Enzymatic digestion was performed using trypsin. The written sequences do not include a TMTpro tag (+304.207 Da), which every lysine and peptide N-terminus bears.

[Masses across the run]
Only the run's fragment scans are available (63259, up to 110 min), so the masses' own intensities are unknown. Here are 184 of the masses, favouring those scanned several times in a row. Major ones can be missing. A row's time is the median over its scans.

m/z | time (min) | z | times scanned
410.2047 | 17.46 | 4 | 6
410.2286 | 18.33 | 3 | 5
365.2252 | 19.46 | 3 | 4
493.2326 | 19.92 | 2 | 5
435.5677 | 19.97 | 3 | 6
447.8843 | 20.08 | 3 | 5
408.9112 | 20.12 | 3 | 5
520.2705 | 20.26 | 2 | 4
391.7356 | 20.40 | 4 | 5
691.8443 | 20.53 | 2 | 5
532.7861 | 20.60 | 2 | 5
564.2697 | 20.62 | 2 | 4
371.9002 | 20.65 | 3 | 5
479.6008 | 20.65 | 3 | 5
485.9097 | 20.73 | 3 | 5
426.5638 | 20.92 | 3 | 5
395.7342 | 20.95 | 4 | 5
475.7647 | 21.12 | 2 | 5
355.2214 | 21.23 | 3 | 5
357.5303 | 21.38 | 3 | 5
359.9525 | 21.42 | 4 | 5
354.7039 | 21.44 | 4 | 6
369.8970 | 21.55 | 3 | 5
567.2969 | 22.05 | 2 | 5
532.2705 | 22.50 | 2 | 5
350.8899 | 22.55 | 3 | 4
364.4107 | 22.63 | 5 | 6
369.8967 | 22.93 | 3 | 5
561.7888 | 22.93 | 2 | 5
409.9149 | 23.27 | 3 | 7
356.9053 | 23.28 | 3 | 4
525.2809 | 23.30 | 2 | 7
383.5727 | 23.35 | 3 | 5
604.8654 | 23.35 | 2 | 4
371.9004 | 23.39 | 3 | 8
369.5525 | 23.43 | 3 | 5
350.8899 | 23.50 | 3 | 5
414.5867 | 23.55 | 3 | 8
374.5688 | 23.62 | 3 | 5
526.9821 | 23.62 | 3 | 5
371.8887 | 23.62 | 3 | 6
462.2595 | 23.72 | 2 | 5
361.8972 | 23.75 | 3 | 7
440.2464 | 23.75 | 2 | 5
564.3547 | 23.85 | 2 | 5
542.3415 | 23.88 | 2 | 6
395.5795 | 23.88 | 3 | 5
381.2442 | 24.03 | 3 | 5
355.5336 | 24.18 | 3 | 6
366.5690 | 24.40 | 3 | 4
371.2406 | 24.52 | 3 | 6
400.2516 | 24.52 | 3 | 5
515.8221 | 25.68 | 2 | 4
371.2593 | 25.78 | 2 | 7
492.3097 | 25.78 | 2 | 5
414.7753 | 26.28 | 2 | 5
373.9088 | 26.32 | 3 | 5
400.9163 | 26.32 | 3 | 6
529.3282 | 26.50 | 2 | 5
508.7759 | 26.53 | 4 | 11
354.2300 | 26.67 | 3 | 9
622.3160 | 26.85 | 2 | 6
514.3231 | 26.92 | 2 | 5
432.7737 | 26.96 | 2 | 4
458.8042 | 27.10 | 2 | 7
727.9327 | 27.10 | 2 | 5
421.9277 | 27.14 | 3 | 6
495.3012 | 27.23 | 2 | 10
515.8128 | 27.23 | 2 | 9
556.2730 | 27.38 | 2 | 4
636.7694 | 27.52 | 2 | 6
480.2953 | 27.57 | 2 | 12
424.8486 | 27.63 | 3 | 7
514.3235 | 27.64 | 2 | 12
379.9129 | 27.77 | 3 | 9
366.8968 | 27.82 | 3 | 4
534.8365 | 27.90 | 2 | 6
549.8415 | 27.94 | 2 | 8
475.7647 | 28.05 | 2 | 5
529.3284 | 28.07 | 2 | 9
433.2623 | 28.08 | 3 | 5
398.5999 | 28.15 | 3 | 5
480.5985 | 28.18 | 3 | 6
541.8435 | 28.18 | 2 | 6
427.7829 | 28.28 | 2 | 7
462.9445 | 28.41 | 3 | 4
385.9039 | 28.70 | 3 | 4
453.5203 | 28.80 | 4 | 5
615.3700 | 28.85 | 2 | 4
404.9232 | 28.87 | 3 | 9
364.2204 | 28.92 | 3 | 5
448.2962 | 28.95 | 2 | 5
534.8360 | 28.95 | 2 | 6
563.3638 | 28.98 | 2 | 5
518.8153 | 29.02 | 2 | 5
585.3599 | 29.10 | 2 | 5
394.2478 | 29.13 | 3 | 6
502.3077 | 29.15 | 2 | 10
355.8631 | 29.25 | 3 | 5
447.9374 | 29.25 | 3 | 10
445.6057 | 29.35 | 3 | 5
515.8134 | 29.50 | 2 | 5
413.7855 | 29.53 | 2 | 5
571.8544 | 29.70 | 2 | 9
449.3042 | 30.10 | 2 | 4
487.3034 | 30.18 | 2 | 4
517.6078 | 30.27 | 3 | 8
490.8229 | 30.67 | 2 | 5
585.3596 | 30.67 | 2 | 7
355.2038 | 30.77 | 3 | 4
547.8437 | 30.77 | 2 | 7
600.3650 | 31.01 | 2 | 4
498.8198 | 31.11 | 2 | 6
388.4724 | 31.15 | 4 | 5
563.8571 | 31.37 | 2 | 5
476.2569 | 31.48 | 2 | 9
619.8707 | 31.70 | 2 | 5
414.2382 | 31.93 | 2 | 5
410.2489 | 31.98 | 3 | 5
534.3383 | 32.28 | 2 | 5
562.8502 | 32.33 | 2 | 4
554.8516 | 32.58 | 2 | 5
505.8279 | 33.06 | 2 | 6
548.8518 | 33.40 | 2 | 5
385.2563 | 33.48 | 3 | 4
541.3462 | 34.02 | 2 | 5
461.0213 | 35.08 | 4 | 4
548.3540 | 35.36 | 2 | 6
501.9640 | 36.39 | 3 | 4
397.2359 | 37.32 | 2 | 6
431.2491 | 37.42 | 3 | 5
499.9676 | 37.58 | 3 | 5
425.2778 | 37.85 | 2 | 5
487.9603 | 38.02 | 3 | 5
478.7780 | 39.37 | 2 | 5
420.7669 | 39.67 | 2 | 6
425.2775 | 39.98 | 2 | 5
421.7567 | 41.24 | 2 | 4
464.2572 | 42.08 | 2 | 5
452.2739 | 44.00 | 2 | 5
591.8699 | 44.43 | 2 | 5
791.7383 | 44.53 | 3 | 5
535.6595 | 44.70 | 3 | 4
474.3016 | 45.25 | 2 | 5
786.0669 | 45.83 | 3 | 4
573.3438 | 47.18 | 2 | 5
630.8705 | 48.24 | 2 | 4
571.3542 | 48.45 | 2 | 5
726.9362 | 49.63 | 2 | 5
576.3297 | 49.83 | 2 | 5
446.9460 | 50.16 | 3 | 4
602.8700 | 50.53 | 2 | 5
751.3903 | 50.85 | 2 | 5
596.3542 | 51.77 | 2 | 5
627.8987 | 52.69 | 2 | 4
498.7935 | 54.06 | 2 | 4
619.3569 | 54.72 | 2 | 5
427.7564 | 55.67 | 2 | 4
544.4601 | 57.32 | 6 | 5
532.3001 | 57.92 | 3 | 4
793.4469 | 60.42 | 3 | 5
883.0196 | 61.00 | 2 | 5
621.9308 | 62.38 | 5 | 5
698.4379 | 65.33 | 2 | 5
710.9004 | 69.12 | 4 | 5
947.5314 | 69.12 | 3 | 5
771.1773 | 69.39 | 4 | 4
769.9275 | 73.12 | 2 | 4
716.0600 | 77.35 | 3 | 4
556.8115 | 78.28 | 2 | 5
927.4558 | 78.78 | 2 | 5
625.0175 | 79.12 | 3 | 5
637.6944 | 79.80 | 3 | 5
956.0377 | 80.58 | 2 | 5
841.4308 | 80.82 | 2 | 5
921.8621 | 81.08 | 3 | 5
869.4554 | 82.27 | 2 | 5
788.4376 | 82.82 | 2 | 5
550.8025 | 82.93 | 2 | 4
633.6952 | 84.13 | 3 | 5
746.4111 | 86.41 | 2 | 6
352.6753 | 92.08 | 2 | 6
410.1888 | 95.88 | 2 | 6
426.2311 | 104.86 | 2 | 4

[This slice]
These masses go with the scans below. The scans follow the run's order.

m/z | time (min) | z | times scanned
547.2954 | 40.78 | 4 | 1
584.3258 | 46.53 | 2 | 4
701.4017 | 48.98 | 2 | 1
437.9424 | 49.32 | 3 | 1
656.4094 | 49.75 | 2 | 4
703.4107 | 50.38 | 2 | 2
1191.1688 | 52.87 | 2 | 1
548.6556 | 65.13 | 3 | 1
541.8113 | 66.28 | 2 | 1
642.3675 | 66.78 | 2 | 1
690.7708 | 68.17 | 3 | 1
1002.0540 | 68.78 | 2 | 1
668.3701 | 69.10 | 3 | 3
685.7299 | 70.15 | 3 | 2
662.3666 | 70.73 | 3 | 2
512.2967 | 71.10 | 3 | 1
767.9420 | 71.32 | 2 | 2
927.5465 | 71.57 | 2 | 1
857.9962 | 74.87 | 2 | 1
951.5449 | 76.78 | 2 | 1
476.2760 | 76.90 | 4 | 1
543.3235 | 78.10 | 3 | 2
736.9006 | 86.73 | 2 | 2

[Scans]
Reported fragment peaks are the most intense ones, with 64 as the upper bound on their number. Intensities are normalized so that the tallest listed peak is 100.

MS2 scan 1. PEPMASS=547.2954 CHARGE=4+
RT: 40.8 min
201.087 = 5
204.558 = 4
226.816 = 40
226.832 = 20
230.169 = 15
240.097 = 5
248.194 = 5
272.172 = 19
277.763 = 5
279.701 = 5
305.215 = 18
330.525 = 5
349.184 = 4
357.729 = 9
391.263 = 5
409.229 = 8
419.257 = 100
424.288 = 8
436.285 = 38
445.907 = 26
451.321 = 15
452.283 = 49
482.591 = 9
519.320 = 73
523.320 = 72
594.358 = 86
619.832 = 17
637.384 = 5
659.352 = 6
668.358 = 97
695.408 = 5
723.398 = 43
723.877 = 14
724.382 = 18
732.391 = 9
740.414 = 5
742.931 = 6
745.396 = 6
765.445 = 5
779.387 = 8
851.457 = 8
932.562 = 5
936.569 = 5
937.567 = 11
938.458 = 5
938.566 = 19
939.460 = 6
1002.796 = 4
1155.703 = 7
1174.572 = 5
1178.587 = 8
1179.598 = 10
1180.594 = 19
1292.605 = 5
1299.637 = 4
Fragment annotation:
272.172 → y2 +PR
409.229 → y3 +H
619.832 → y8++
668.358 → y9++ +P
445.907 → y9+++
732.391 → y10++ +Q
452.283 → b1 +F
523.320 → b2 +A
594.358 → b3 +A
723.398 → b4 +E
851.457 → b5 +Q
1174.572 → b8 +PEN[Ammonia-loss]
659.352 → y9-H2O++
723.877 → y10-NH3++
424.288 → a1
695.408 → a4
201.087 → internal-AE
305.215 → intact tag
724.382 → y10-NH3++ isotope
Best candidate: FAAEQPEN[Ammonia-loss]GKNHPR [about even, 45%] or FAAEQPENGKN[Ammonia-loss]HPR [less likely, 30%]
Same sequence; the site is what is uncertain.

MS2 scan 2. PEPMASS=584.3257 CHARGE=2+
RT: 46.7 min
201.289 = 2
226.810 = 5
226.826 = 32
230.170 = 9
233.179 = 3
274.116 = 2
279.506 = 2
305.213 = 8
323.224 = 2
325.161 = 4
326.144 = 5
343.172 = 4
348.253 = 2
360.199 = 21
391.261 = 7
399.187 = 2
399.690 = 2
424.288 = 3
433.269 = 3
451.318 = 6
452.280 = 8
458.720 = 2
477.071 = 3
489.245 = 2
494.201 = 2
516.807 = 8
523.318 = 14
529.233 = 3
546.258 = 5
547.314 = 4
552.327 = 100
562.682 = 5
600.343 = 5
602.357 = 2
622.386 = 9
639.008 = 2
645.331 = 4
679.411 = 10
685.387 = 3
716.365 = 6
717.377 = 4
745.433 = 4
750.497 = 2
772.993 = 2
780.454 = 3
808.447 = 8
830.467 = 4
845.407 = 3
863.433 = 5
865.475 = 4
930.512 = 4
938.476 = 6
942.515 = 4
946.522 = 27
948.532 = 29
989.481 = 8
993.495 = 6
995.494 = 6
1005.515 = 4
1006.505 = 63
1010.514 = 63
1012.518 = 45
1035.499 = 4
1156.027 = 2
Fragment annotation:
360.199 → y3 +GQR
489.245 → y4 +E
546.258 → y5 +G
645.331 → y6 +V
716.365 → y7 +A
452.280 → b1 +F
523.318 → b2 +A
622.386 → b3 +V
679.411 → b4 +G
808.447 → b5 +E
865.475 → b6 +G
343.172 → y3-NH3
529.233 → y5-NH3
424.288 → a1
780.454 → a5
305.213 → intact tag
Best candidate: FAVGEGQR [almost certain, 99%]

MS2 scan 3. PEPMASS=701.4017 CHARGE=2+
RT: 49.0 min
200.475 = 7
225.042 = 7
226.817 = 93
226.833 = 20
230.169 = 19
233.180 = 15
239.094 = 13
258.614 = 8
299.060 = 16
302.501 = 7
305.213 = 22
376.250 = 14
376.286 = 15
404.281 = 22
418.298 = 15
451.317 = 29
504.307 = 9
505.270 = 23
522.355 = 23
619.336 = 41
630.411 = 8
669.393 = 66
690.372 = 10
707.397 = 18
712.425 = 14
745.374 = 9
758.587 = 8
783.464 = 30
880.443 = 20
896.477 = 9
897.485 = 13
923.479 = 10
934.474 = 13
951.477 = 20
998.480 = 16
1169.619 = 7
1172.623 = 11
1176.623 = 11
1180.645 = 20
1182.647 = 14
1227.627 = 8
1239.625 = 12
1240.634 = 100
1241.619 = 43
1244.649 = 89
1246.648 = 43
Fragment annotation:
451.317 → y1 +K
522.355 → y2 +A
712.425 → y3 +W[Trp->Kynurenin]
783.464 → y4 +A
376.250 → b1 +A
504.307 → b2 +Q
619.336 → b3 +D
690.372 → b4 +A
880.443 → b5 +W[Trp->Kynurenin]
951.477 → b6 +A
505.270 → y6-NH3++
923.479 → a6
305.213 → intact tag
Best candidate: AQDAW[Trp->Kynurenin]AK [highly likely, 90%]

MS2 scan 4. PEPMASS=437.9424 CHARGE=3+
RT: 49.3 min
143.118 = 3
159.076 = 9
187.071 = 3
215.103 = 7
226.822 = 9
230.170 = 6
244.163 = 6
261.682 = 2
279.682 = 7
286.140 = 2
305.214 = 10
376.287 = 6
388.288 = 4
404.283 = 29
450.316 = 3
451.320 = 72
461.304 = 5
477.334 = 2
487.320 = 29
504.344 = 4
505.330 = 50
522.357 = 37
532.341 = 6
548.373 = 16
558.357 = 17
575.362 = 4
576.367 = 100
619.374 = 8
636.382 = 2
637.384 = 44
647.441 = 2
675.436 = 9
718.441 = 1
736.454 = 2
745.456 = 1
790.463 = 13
Fragment annotation:
451.320 → y1 +K
522.357 → y2 +A
261.682 → y2++
637.384 → y3 +D
736.454 → y4 +V
404.283 → b1 +V
505.330 → b2 +T
576.367 → b3 +A
675.436 → b4 +V
790.463 → b5 +D
504.344 → y2-H2O
619.374 → y3-H2O
718.441 → y4-H2O
487.320 → b2-H2O
558.357 → b3-H2O
376.287 → a1
477.334 → a2
548.373 → a3
647.441 → a4
159.076 → internal-DA-CO
187.071 → internal-DA
215.103 → internal-VD
286.140 → internal-AVD
305.214 → intact tag
Best candidate: VTAVDAK [almost certain, 99%]

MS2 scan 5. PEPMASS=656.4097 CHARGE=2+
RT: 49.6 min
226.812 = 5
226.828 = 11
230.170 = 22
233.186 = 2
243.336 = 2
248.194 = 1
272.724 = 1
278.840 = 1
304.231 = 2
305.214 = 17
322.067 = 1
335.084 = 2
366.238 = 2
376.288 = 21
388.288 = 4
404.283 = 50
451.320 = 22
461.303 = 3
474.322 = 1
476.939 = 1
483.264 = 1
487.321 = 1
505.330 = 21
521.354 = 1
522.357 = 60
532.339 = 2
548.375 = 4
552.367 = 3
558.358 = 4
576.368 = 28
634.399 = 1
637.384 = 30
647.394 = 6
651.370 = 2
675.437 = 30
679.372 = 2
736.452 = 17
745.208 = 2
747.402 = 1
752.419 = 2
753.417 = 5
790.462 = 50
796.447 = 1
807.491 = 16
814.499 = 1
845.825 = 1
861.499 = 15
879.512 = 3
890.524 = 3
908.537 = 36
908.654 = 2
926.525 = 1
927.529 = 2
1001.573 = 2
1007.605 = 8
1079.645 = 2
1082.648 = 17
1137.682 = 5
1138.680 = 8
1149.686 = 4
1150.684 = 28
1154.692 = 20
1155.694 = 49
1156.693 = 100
The same neutral mass as scan 4, at another charge and at about the same time. Shared peaks include scan 4's b2, b3, b4, b5, y1, y2, y3 and y4.
Fragment annotation:
451.320 → y1 +K
522.357 → y2 +A
637.384 → y3 +D
736.452 → y4 +V
807.491 → y5 +A
908.537 → y6 +T
404.283 → b1 +V
505.330 → b2 +T
576.368 → b3 +A
675.437 → b4 +V
790.462 → b5 +D
861.499 → b6 +A
890.524 → y6-H2O
487.321 → b2-H2O
558.358 → b3-H2O
376.288 → a1
548.375 → a3
305.214 → intact tag
Best candidate: VTAVDAK [almost certain, 99%]

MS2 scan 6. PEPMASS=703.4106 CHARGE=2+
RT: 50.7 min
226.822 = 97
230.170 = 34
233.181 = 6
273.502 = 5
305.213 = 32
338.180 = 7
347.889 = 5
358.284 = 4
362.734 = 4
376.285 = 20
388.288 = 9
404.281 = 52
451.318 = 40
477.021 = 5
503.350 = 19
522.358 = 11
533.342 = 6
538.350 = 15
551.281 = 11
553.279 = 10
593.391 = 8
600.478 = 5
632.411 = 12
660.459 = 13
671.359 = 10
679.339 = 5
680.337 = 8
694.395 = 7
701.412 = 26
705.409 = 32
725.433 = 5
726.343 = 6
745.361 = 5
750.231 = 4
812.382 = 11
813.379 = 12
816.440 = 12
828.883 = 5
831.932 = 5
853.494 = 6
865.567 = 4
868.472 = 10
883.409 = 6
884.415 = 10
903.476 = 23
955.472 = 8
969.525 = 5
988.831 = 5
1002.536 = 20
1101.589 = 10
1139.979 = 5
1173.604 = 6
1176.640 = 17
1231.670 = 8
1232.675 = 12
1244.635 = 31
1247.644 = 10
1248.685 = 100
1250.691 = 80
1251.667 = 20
Fragment annotation:
451.318 → y1 +K
538.350 → y2 +S
701.412 → y3 +Y
816.440 → y4 +D
903.476 → y5 +S
1002.536 → y6 +V
404.281 → b1 +V
503.350 → b2 +V
705.409 → b4 +SD
868.472 → b5 +Y
376.285 → a1
305.213 → intact tag
Best candidate: VVSDYSK [almost certain, 99%]

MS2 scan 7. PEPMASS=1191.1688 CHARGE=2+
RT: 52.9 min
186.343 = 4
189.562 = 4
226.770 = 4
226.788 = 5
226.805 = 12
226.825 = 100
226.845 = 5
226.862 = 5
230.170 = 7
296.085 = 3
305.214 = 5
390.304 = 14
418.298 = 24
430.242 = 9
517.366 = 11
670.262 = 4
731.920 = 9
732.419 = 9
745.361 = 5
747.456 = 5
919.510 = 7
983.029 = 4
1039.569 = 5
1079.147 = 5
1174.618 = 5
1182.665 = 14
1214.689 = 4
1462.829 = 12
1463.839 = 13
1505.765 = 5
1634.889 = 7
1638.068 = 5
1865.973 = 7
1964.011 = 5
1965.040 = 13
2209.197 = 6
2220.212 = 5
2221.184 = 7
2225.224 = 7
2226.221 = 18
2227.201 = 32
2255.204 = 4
Fragment annotation:
430.242 → y4
1462.829 → y11
731.920 → y11++
1634.889 → y13 +GD
418.298 → b1 +I
517.366 → b2 +V
747.456 → b4 +TE
919.510 → b6 +GD
390.304 → a1
1182.665 → parent-NH3++
305.214 → intact tag
732.419 → y11++ isotope
1463.839 → y11 isotope
Best candidate: IVTEGDKSSVVNNPTGR [highly likely, 90%]

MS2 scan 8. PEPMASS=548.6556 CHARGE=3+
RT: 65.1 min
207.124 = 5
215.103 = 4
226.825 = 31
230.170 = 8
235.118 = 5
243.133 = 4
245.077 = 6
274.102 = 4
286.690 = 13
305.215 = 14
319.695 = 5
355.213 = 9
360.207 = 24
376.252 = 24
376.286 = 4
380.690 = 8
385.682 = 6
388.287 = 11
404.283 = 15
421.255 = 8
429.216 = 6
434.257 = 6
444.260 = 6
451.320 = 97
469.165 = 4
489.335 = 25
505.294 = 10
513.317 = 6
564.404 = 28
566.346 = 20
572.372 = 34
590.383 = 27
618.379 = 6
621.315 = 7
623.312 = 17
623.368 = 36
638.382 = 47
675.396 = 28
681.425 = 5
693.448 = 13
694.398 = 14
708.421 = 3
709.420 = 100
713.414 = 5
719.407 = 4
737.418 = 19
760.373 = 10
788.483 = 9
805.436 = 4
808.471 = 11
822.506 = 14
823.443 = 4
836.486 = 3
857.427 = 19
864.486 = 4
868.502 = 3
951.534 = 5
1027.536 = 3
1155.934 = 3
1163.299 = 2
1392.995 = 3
Fragment annotation:
451.320 → y1 +K
564.404 → y2 +L
693.448 → y3 +E
808.471 → y4 +D
376.252 → b1 +A
489.335 → b2 +I
590.383 → b3 +T
737.418 → b4 +M[Oxidation]
836.486 → b5 +V
572.372 → b3-H2O
719.407 → b4-H2O
709.420 → a4
305.215 → intact tag
Best candidate: AITM[Oxidation]VDELK [almost certain, 99%]
Further peaks fit a co-eluting peptide: EALGLPHSDVFR/3 at m/z 548.97, with y3 421.255, b2 505.294, b3 618.379, y5 623.312, b4 675.396, y6 760.373, b5 788.483, y7 857.427, y9 1027.536

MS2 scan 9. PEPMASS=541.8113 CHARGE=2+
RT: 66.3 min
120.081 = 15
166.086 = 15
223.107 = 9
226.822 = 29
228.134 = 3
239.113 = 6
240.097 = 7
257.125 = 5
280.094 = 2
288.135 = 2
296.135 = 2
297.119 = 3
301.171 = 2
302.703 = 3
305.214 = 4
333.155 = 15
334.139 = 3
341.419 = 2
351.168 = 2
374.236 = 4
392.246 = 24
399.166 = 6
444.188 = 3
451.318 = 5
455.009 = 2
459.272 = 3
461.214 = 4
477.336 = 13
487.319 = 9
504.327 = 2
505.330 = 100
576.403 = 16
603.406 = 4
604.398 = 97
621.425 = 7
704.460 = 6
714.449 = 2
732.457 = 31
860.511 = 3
Fragment annotation:
166.086 → y1 +F
223.107 → y2 +G
351.168 → y3 +Q
392.246 → b1 +S
505.330 → b2 +L
604.398 → b3 +V
732.457 → b4 +Q
860.511 → b5 +Q
333.155 → y3-H2O
334.139 → y3-NH3
461.214 → y4-H2O
487.319 → b2-H2O
714.449 → b4-H2O
477.336 → a2
576.403 → a3
704.460 → a4
228.134 → internal-VQ
257.125 → internal-QQ
120.081 → imm. F
305.214 → intact tag
Best candidate: SLVQQGF [almost certain, 99%]

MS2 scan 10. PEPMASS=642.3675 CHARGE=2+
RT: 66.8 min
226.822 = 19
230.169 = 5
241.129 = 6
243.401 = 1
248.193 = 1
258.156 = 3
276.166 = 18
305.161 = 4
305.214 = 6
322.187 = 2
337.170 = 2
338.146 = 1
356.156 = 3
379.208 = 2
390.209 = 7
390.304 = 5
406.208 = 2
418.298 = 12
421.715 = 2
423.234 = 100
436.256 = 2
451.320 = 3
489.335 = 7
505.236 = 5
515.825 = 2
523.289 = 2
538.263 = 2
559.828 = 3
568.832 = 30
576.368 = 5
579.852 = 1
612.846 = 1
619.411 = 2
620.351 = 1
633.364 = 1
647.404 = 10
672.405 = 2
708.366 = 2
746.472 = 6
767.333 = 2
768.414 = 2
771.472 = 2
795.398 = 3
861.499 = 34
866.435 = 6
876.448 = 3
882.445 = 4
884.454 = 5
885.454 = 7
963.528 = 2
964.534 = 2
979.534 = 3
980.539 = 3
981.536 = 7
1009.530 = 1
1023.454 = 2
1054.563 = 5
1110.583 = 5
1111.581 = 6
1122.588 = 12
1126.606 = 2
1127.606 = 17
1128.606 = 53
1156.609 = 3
Fragment annotation:
322.187 → y2 +RF
423.234 → y3 +T
538.263 → y4 +D
708.366 → y6 +AV
795.398 → y7 +S
866.435 → y8 +A
418.298 → b1 +L
489.335 → b2 +A
576.368 → b3 +S
647.404 → b4 +A
746.472 → b5 +V
861.499 → b6 +D
559.828 → b8++ +TR
305.161 → y2-NH3
406.208 → y3-NH3
390.304 → a1
619.411 → a4
633.364 → parent-H2O++
258.156 → internal-TR
305.214 → intact tag
Best candidate: LASAVDTRF [almost certain, 99%]

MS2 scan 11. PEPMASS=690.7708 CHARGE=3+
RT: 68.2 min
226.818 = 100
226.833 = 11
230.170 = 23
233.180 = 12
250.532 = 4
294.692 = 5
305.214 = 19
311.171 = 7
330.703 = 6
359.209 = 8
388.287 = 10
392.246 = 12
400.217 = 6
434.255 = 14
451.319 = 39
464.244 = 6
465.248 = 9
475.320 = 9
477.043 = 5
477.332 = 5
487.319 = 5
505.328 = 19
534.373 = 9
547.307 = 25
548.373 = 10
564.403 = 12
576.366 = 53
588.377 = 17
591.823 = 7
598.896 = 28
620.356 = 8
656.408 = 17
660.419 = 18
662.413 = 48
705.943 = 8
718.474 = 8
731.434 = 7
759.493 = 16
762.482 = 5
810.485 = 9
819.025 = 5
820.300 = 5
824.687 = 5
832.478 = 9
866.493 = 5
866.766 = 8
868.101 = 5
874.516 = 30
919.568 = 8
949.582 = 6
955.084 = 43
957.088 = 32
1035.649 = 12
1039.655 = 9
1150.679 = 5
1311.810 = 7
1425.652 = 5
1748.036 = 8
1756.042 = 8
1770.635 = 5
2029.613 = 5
Fragment annotation:
451.319 → y1 +K
534.373 → y4++ +ALK
598.896 → y5++ +E
1311.810 → y6 +N[Deamidated]
656.408 → y6++
705.943 → y7++ +V
762.482 → y8++ +I
819.025 → y9++ +L
434.255 → b1 +E
660.419 → b3 +LI
759.493 → b4 +V
874.516 → b5 +N[Deamidated]
810.485 → b9++
1035.649 → parent++
305.214 → intact tag
Best candidate: ELIVN[Deamidated]EALKK [highly likely, 95%]

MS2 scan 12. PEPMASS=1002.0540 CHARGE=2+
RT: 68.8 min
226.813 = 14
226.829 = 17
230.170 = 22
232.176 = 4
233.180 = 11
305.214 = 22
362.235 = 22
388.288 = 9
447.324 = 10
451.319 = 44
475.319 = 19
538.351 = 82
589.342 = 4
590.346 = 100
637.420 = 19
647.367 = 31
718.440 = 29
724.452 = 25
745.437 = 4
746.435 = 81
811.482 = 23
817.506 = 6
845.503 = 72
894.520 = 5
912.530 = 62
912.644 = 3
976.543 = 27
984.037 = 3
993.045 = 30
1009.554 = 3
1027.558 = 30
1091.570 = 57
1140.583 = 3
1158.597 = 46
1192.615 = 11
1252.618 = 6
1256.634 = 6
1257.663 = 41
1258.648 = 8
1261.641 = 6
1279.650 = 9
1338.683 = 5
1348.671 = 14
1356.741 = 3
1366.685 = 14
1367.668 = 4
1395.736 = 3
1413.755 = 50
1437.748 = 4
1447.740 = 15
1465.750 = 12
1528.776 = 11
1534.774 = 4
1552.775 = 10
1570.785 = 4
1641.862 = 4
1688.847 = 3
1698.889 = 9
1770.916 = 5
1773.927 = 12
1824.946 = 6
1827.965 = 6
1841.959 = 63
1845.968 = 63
Fragment annotation:
451.319 → y1 +K
538.351 → y2 +S
637.420 → y3 +V
724.452 → y4 +S
811.482 → y5 +S
912.530 → y6 +T
1027.558 → y7 +D
1158.597 → y8 +M
1257.663 → y9 +V
1356.741 → y10 +V
1413.755 → y11 +G
1528.776 → y12 +D
1641.862 → y13 +L
362.235 → b1 +G
475.319 → b2 +L
590.346 → b3 +D
647.367 → b4 +G
746.435 → b5 +V
845.503 → b6 +V
976.543 → b7 +M
1091.570 → b8 +D
1192.615 → b9 +T
1279.650 → b10 +S
1366.685 → b11 +S
1465.750 → b12 +V
1552.775 → b13 +S
894.520 → y6-H2O
1009.554 → y7-H2O
1140.583 → y8-H2O
1395.736 → y11-H2O
1261.641 → b10-H2O
1348.671 → b11-H2O
1447.740 → b12-H2O
1534.774 → b13-H2O
447.324 → a2
718.440 → a5
817.506 → a6
1338.683 → a11
1437.748 → a12
993.045 → parent-H2O++
305.214 → intact tag
Best candidate: GLDGVVMDTSSVSK [almost certain, 99%]

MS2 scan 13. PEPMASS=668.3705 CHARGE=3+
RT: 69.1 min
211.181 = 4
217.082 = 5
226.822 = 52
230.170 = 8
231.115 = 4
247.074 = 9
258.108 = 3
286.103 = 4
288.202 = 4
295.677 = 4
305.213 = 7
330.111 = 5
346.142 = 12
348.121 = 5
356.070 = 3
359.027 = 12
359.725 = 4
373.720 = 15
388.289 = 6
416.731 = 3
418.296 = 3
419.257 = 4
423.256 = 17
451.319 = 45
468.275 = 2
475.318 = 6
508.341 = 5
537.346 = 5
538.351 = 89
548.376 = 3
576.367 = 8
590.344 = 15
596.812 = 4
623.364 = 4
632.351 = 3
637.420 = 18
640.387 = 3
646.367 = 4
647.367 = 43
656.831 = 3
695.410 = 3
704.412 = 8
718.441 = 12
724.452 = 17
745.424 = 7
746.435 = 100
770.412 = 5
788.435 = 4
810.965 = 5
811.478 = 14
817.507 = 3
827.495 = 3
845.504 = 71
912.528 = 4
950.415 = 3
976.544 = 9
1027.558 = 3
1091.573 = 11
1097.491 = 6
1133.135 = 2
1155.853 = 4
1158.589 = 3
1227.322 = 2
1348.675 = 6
Same neutral mass as scan 12, at another charge and at about the same time. Recurring here: scan 12's y1, y2, y3, y4, y5, y6, y7 and y8.
Fragment annotation:
451.319 → y1 +K
538.351 → y2 +S
637.420 → y3 +V
724.452 → y4 +S
811.478 → y5 +S
912.528 → y6 +T
1027.558 → y7 +D
1158.589 → y8 +M
475.318 → b2 +GL
590.344 → b3 +D
647.367 → b4 +G
746.435 → b5 +V
845.504 → b6 +V
976.544 → b7 +M
1091.573 → b8 +D
827.495 → b6-H2O
1348.675 → b11-H2O
718.441 → a5
817.507 → a6
217.082 → internal-DT
231.115 → internal-VM
247.074 → internal-MD
330.111 → internal-MDT-H2O
346.142 → internal-VMD
348.121 → internal-MDT
305.213 → intact tag
Best candidate: GLDGVVMDTSSVSK [almost certain, 99%]

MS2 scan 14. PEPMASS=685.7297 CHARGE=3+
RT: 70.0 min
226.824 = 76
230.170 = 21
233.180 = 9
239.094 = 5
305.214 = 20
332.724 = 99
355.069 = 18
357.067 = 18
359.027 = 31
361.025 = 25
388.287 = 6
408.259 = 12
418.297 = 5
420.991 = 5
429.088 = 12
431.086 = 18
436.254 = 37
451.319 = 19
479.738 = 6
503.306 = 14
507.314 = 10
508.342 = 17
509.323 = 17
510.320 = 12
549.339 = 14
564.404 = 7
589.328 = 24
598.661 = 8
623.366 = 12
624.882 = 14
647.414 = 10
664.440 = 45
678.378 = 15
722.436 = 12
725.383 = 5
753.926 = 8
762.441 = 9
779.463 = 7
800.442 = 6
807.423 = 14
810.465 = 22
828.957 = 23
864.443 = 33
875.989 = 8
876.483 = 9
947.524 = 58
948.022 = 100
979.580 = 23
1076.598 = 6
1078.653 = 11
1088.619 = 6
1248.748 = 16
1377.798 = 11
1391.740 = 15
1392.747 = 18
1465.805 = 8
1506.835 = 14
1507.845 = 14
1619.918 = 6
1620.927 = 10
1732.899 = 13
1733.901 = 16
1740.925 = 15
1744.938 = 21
Fragment annotation:
664.440 → y3 +GKR
332.724 → y3++
779.463 → y4 +N[Deamidated]
979.580 → y6 +TV
1078.653 → y7 +V
1248.748 → y9 +GL
624.882 → y9++
1377.798 → y10 +E
1506.835 → y11 +E
753.926 → y11++
1619.918 → y12 +I
810.465 → y12++
436.254 → b1 +M
549.339 → b2 +I
678.378 → b3 +E
807.423 → b4 +E
864.443 → b5 +G
1076.598 → b7 +LV
1391.740 → b10 +TVN[Deamidated]
647.414 → y3-NH3
762.441 → y4-NH3
408.259 → a1
305.214 → intact tag
1392.747 → b10 isotope
1507.845 → y11 isotope
1620.927 → y12 isotope
Best candidate: MIEEGLVTVN[Deamidated]GKR [almost certain, 99%]

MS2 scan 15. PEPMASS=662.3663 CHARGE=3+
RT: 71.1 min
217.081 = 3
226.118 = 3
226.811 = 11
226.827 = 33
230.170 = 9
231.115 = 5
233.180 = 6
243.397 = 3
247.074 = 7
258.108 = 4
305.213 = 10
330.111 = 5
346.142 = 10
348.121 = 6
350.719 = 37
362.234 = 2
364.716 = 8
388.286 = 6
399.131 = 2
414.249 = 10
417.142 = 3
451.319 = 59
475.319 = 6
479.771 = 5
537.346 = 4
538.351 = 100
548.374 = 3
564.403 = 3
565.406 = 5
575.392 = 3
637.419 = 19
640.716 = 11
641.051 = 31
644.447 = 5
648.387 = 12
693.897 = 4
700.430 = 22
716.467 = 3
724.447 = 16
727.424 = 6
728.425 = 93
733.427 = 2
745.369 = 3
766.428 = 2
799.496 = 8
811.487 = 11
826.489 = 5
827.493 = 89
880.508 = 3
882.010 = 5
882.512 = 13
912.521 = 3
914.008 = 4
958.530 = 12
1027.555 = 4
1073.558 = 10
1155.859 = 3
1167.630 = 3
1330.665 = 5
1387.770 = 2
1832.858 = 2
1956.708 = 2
Relative to scan 13, the neutral mass is about 18.01 Da lighter. Recurring here: scan 13's b2, y1, y2, y3, y4, y5, y6 and y7. Moved by the same mass: that scan's b5 to 728.425, b6 to 827.493, b7 to 958.530, b8 to 1073.558.
Fragment annotation:
451.319 → y1 +K
538.351 → y2 +S
637.419 → y3 +V
724.447 → y4 +S
811.487 → y5 +S
912.521 → y6 +T
1027.555 → y7 +D
362.234 → b1 +G
475.319 → b2 +L
728.425 → b5 +D[Dehydrated]GV
827.493 → b6 +V
958.530 → b7 +M
1073.558 → b8 +D
1330.665 → b11-H2O
700.430 → a5
799.496 → a6
217.081 → internal-DT
231.115 → internal-VM
247.074 → internal-MD
330.111 → internal-MDT-H2O
346.142 → internal-VMD
348.121 → internal-MDT
305.213 → intact tag
Best candidate: GLD[Dehydrated]GVVMDTSSVSK [highly likely, 85%]

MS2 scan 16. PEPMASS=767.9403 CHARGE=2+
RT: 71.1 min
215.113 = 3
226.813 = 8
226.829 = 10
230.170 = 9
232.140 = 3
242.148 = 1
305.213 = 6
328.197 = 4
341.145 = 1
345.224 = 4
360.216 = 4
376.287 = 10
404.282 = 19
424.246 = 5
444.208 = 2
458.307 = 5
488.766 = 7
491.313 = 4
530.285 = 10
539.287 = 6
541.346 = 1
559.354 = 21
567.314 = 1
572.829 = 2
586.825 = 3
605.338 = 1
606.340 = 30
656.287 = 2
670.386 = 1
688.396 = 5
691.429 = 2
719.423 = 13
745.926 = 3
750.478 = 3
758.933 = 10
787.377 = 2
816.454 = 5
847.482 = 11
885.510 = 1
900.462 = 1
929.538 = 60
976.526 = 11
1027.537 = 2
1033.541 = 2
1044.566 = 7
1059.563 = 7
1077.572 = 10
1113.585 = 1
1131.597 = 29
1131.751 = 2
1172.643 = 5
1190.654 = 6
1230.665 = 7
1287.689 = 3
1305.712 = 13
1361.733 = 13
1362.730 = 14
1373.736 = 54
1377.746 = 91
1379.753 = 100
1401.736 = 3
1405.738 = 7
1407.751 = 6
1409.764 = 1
Fragment annotation:
232.140 → y2 +GR
345.224 → y3 +I
458.307 → y4 +L
559.354 → y5 +T
688.396 → y6 +E
816.454 → y7 +Q
929.538 → y8 +L
1044.566 → y9 +D
1131.597 → y10 +S
404.282 → b1 +V
491.313 → b2 +S
606.340 → b3 +D
719.423 → b4 +L
847.482 → b5 +Q
976.526 → b6 +E
1077.572 → b7 +T
1190.654 → b8 +L
215.113 → y2-NH3
328.197 → y3-NH3
541.346 → y5-H2O
670.386 → y6-H2O
1027.537 → y9-NH3
1113.585 → y10-H2O
1059.563 → b7-H2O
1172.643 → b8-H2O
376.287 → a1
691.429 → a4
758.933 → parent-H2O++
242.148 → internal-LQ
444.208 → internal-SDLQ
305.213 → intact tag
Best candidate: VSDLQETLIGR [almost certain, 99%]

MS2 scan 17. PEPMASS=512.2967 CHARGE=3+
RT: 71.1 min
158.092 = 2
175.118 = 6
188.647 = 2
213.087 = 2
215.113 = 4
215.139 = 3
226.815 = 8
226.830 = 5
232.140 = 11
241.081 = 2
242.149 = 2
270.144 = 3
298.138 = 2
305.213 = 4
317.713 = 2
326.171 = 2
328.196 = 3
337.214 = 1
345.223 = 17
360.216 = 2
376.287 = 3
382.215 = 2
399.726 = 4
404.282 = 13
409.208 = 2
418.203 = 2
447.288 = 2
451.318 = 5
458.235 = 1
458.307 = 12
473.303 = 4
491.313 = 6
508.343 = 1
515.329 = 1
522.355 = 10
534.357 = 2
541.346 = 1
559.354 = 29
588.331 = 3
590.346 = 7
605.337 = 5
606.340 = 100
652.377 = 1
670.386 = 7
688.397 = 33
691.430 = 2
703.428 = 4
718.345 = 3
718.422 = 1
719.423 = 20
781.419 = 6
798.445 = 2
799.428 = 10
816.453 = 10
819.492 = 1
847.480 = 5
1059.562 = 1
The same neutral mass as scan 16, in a different charge state and at about the same time. The peaks in common include scan 16's b4, b5, y2, y3, y4, y5, y6 and y7.
Fragment annotation:
175.118 → y1 +R
232.140 → y2 +G
345.223 → y3 +I
458.307 → y4 +L
559.354 → y5 +T
688.397 → y6 +E
816.453 → y7 +Q
404.282 → b1 +V
491.313 → b2 +S
606.340 → b3 +D
719.423 → b4 +L
847.480 → b5 +Q
158.092 → y1-NH3
215.113 → y2-NH3
328.196 → y3-NH3
541.346 → y5-H2O
670.386 → y6-H2O
798.445 → y7-H2O
799.428 → y7-NH3
399.726 → y7-H2O++
473.303 → b2-H2O
588.331 → b3-H2O
1059.562 → b7-H2O
376.287 → a1
691.430 → a4
819.492 → a5
215.139 → internal-TL
242.149 → internal-LQ
305.213 → intact tag
Best candidate: VSDLQETLIGR [almost certain, 99%]
Further peaks fit a co-eluting peptide: AVDLISNVAGDR/3 at m/z 511.96, with y4 418.203, b3 590.346, b4 703.428, y7 718.345

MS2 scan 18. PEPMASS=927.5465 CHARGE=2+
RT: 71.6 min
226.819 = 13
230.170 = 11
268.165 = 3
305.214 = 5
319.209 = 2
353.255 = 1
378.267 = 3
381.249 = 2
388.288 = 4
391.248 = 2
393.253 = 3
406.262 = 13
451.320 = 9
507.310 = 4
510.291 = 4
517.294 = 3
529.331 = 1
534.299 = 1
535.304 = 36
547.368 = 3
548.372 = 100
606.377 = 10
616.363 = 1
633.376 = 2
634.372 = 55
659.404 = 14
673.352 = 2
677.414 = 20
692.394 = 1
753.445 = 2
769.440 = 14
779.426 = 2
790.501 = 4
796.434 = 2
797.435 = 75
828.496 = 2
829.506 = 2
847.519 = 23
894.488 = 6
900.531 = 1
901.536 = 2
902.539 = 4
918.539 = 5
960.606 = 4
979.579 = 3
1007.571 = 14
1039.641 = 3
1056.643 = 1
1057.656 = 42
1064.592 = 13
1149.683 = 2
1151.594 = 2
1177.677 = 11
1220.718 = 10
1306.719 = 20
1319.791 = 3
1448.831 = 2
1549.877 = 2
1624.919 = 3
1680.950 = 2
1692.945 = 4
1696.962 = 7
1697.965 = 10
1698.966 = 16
Fragment annotation:
451.320 → y1 +K
548.372 → y2 +P
677.414 → y3 +E
790.501 → y4 +I
847.519 → y5 +G
960.606 → y6 +I
1057.656 → y7 +P
529.331 → y7++
1220.718 → y8 +Y
1319.791 → y9 +V
1448.831 → y10 +E
406.262 → b1 +T
535.304 → b2 +E
634.372 → b3 +V
797.435 → b4 +Y
894.488 → b5 +P
1007.571 → b6 +I
1064.592 → b7 +G
1177.677 → b8 +I
1306.719 → b9 +E
659.404 → y3-H2O
829.506 → y5-H2O
1039.641 → y7-H2O
517.294 → b2-H2O
616.363 → b3-H2O
779.426 → b4-H2O
378.267 → a1
507.310 → a2
606.377 → a3
769.440 → a4
979.579 → a6
1149.683 → a8
918.539 → parent-H2O++
268.165 → internal-PIG
381.249 → internal-PIGI
510.291 → internal-PIGIE
305.214 → intact tag
Best candidate: TEVYPIGIEPK [almost certain, 99%]

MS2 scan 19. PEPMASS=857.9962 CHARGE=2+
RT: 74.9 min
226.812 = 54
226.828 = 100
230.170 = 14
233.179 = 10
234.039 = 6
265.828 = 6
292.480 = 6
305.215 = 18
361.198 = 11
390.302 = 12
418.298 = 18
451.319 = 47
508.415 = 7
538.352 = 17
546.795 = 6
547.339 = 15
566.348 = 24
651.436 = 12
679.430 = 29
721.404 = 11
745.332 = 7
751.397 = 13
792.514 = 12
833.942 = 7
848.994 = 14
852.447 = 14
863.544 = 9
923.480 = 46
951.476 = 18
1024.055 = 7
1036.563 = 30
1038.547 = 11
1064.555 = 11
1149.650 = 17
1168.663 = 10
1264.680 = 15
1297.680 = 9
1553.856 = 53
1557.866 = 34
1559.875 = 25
Fragment annotation:
451.319 → y1 +K
566.348 → y2 +D
679.430 → y3 +I
792.514 → y4 +I
863.544 → y5 +A
1168.663 → y8 +SSM
418.298 → b1 +I
547.339 → b2 +E
721.404 → b4 +SS
852.447 → b5 +M
923.480 → b6 +A
1036.563 → b7 +I
1149.650 → b8 +I
1264.680 → b9 +D
390.302 → a1
848.994 → parent-H2O++
305.215 → intact tag
Best candidate: IESSMAIIDK [almost certain, 99%]

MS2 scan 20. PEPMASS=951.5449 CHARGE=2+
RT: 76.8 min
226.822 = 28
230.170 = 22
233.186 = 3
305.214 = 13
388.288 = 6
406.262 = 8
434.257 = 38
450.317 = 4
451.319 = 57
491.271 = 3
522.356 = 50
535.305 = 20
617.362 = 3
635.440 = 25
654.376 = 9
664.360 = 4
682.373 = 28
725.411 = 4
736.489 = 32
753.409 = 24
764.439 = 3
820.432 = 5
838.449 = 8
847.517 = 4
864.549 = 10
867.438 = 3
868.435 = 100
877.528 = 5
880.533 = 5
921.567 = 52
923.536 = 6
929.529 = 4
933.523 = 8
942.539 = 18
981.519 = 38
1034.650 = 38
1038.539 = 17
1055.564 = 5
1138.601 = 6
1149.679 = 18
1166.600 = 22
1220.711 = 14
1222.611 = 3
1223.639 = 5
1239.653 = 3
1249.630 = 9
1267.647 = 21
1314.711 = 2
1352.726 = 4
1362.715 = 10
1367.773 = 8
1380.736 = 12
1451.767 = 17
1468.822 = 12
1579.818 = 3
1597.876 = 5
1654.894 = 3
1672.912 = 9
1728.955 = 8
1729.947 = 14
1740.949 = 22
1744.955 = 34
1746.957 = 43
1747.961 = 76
Fragment annotation:
451.319 → y1 +K
522.356 → y2 +A
635.440 → y3 +L
736.489 → y4 +T
864.549 → y5 +Q
921.567 → y6 +G
1034.650 → y7 +I
1149.679 → y8 +D
1220.711 → y9 +A
1367.773 → y10 +F
1468.822 → y11 +T
434.257 → b1 +E
535.305 → b2 +T
682.373 → b3 +F
753.409 → b4 +A
868.435 → b5 +D
981.519 → b6 +I
1038.539 → b7 +G
1166.600 → b8 +Q
1267.647 → b9 +T
1380.736 → b10 +L
1451.767 → b11 +A
847.517 → y5-NH3
664.360 → b3-H2O
1249.630 → b9-H2O
1362.715 → b10-H2O
406.262 → a1
654.376 → a3
725.411 → a4
1138.601 → a8
1239.653 → a9
942.539 → parent-H2O++
305.214 → intact tag
Best candidate: ETFADIGQTLAK [almost certain, 99%]

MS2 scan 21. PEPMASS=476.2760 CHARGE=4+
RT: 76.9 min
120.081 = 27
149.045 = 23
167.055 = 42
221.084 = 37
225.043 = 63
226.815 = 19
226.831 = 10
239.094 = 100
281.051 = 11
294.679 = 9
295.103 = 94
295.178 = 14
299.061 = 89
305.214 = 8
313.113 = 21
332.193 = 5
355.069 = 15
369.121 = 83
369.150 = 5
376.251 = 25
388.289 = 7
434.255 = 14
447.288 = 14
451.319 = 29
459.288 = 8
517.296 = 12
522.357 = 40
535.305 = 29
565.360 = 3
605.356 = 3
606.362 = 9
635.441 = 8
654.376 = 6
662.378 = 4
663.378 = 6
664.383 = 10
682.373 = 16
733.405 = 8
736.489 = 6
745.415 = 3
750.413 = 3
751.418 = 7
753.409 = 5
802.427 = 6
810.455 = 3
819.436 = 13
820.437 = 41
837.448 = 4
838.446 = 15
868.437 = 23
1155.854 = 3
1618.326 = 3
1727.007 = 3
Same neutral mass as scan 20, in a different charge state and at about the same time. Shared peaks include that scan's b2, b3, b4, b5, y1, y2, y3 and y4.
Fragment annotation:
451.319 → y1 +K
522.357 → y2 +A
635.441 → y3 +L
736.489 → y4 +T
434.255 → b1 +E
535.305 → b2 +T
682.373 → b3 +F
753.409 → b4 +A
868.437 → b5 +D
517.296 → b2-H2O
654.376 → a3
120.081 → imm. F
305.214 → intact tag
Best candidate: ETFADIGQTLAK [almost certain, 99%]

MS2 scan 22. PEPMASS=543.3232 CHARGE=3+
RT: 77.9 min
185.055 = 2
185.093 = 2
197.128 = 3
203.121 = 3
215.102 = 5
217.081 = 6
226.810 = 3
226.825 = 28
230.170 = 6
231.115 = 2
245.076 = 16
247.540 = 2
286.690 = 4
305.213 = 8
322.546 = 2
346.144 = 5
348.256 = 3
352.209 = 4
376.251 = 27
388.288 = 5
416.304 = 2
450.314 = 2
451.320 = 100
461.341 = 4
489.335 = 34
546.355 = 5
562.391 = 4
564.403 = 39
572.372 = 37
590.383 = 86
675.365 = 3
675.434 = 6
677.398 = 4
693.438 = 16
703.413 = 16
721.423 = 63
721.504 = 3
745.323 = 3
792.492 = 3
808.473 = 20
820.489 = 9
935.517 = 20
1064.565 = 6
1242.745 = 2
Against scan 8, the neutral mass is about 16.00 Da lighter. Recurring here: that scan's b1, b2, b3, y1, y2 and y4. Moved by the same mass: that scan's b4 to 721.423, b5 to 820.489.
Fragment annotation:
451.320 → y1 +K
564.403 → y2 +L
808.473 → y4 +DE
376.251 → b1 +A
489.335 → b2 +I
590.383 → b3 +T
721.423 → b4 +M
820.489 → b5 +V
935.517 → b6 +D
1064.565 → b7 +E
675.434 → y3-H2O
572.372 → b3-H2O
703.413 → b4-H2O
348.256 → a1
461.341 → a2
562.391 → a3
792.492 → a5
203.121 → internal-MV-CO
215.102 → internal-VD
217.081 → internal-DE-CO
231.115 → internal-MV
245.076 → internal-DE
346.144 → internal-MVD
305.213 → intact tag
Best candidate: AITMVDELK [almost certain, 99%]

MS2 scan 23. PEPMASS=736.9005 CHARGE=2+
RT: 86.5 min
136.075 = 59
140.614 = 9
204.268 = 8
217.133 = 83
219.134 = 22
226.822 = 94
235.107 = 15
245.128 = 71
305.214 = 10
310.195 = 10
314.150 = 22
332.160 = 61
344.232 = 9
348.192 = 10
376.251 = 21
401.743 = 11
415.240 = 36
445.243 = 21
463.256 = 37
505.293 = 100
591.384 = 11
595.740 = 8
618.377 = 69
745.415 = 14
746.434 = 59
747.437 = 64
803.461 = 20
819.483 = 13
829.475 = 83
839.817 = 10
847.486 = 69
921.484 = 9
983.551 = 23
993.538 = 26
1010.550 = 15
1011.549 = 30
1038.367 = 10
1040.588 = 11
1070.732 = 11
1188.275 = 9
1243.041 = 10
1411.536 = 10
Fragment annotation:
219.134 → y2 +SI
463.256 → y4 +PF
376.251 → b1 +A
505.293 → b2 +E
618.377 → b3 +L
746.434 → b4 +Q
847.486 → b5 +T
1010.550 → b6 +Y
348.192 → y3-H2O
445.243 → y4-H2O
829.475 → b5-H2O
819.483 → a5
217.133 → internal-PF-CO
235.107 → internal-FS
245.128 → internal-PF
314.150 → internal-PFS-H2O
332.160 → internal-PFS
136.075 → imm. Y
305.214 → intact tag
Best candidate: AELQTYPFSI [almost certain, 99%]

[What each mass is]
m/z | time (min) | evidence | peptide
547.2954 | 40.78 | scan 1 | FAAEQPEN[Ammonia-loss]GKNHPR (only a guess)
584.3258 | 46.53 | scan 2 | FAVGEGQR
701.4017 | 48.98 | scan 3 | AQDAW[Trp->Kynurenin]AK
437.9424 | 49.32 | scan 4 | VTAVDAK
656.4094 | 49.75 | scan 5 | VTAVDAK
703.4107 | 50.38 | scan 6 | VVSDYSK
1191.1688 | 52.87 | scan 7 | IVTEGDKSSVVNNPTGR
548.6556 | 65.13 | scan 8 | AITM[Oxidation]VDELK
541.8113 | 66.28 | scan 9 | SLVQQGF
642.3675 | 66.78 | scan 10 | LASAVDTRF
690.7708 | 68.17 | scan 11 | ELIVN[Deamidated]EALKK
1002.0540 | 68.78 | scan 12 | GLDGVVMDTSSVSK
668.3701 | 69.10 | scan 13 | GLDGVVMDTSSVSK
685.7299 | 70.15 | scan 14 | MIEEGLVTVN[Deamidated]GKR
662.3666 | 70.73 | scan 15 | GLD[Dehydrated]GVVMDTSSVSK
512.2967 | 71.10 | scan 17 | VSDLQETLIGR
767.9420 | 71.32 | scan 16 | VSDLQETLIGR
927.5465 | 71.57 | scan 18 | TEVYPIGIEPK
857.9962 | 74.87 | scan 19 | IESSMAIIDK
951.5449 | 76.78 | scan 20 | ETFADIGQTLAK
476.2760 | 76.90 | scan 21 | ETFADIGQTLAK
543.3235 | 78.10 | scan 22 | AITMVDELK
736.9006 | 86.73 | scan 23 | AELQTYPFSI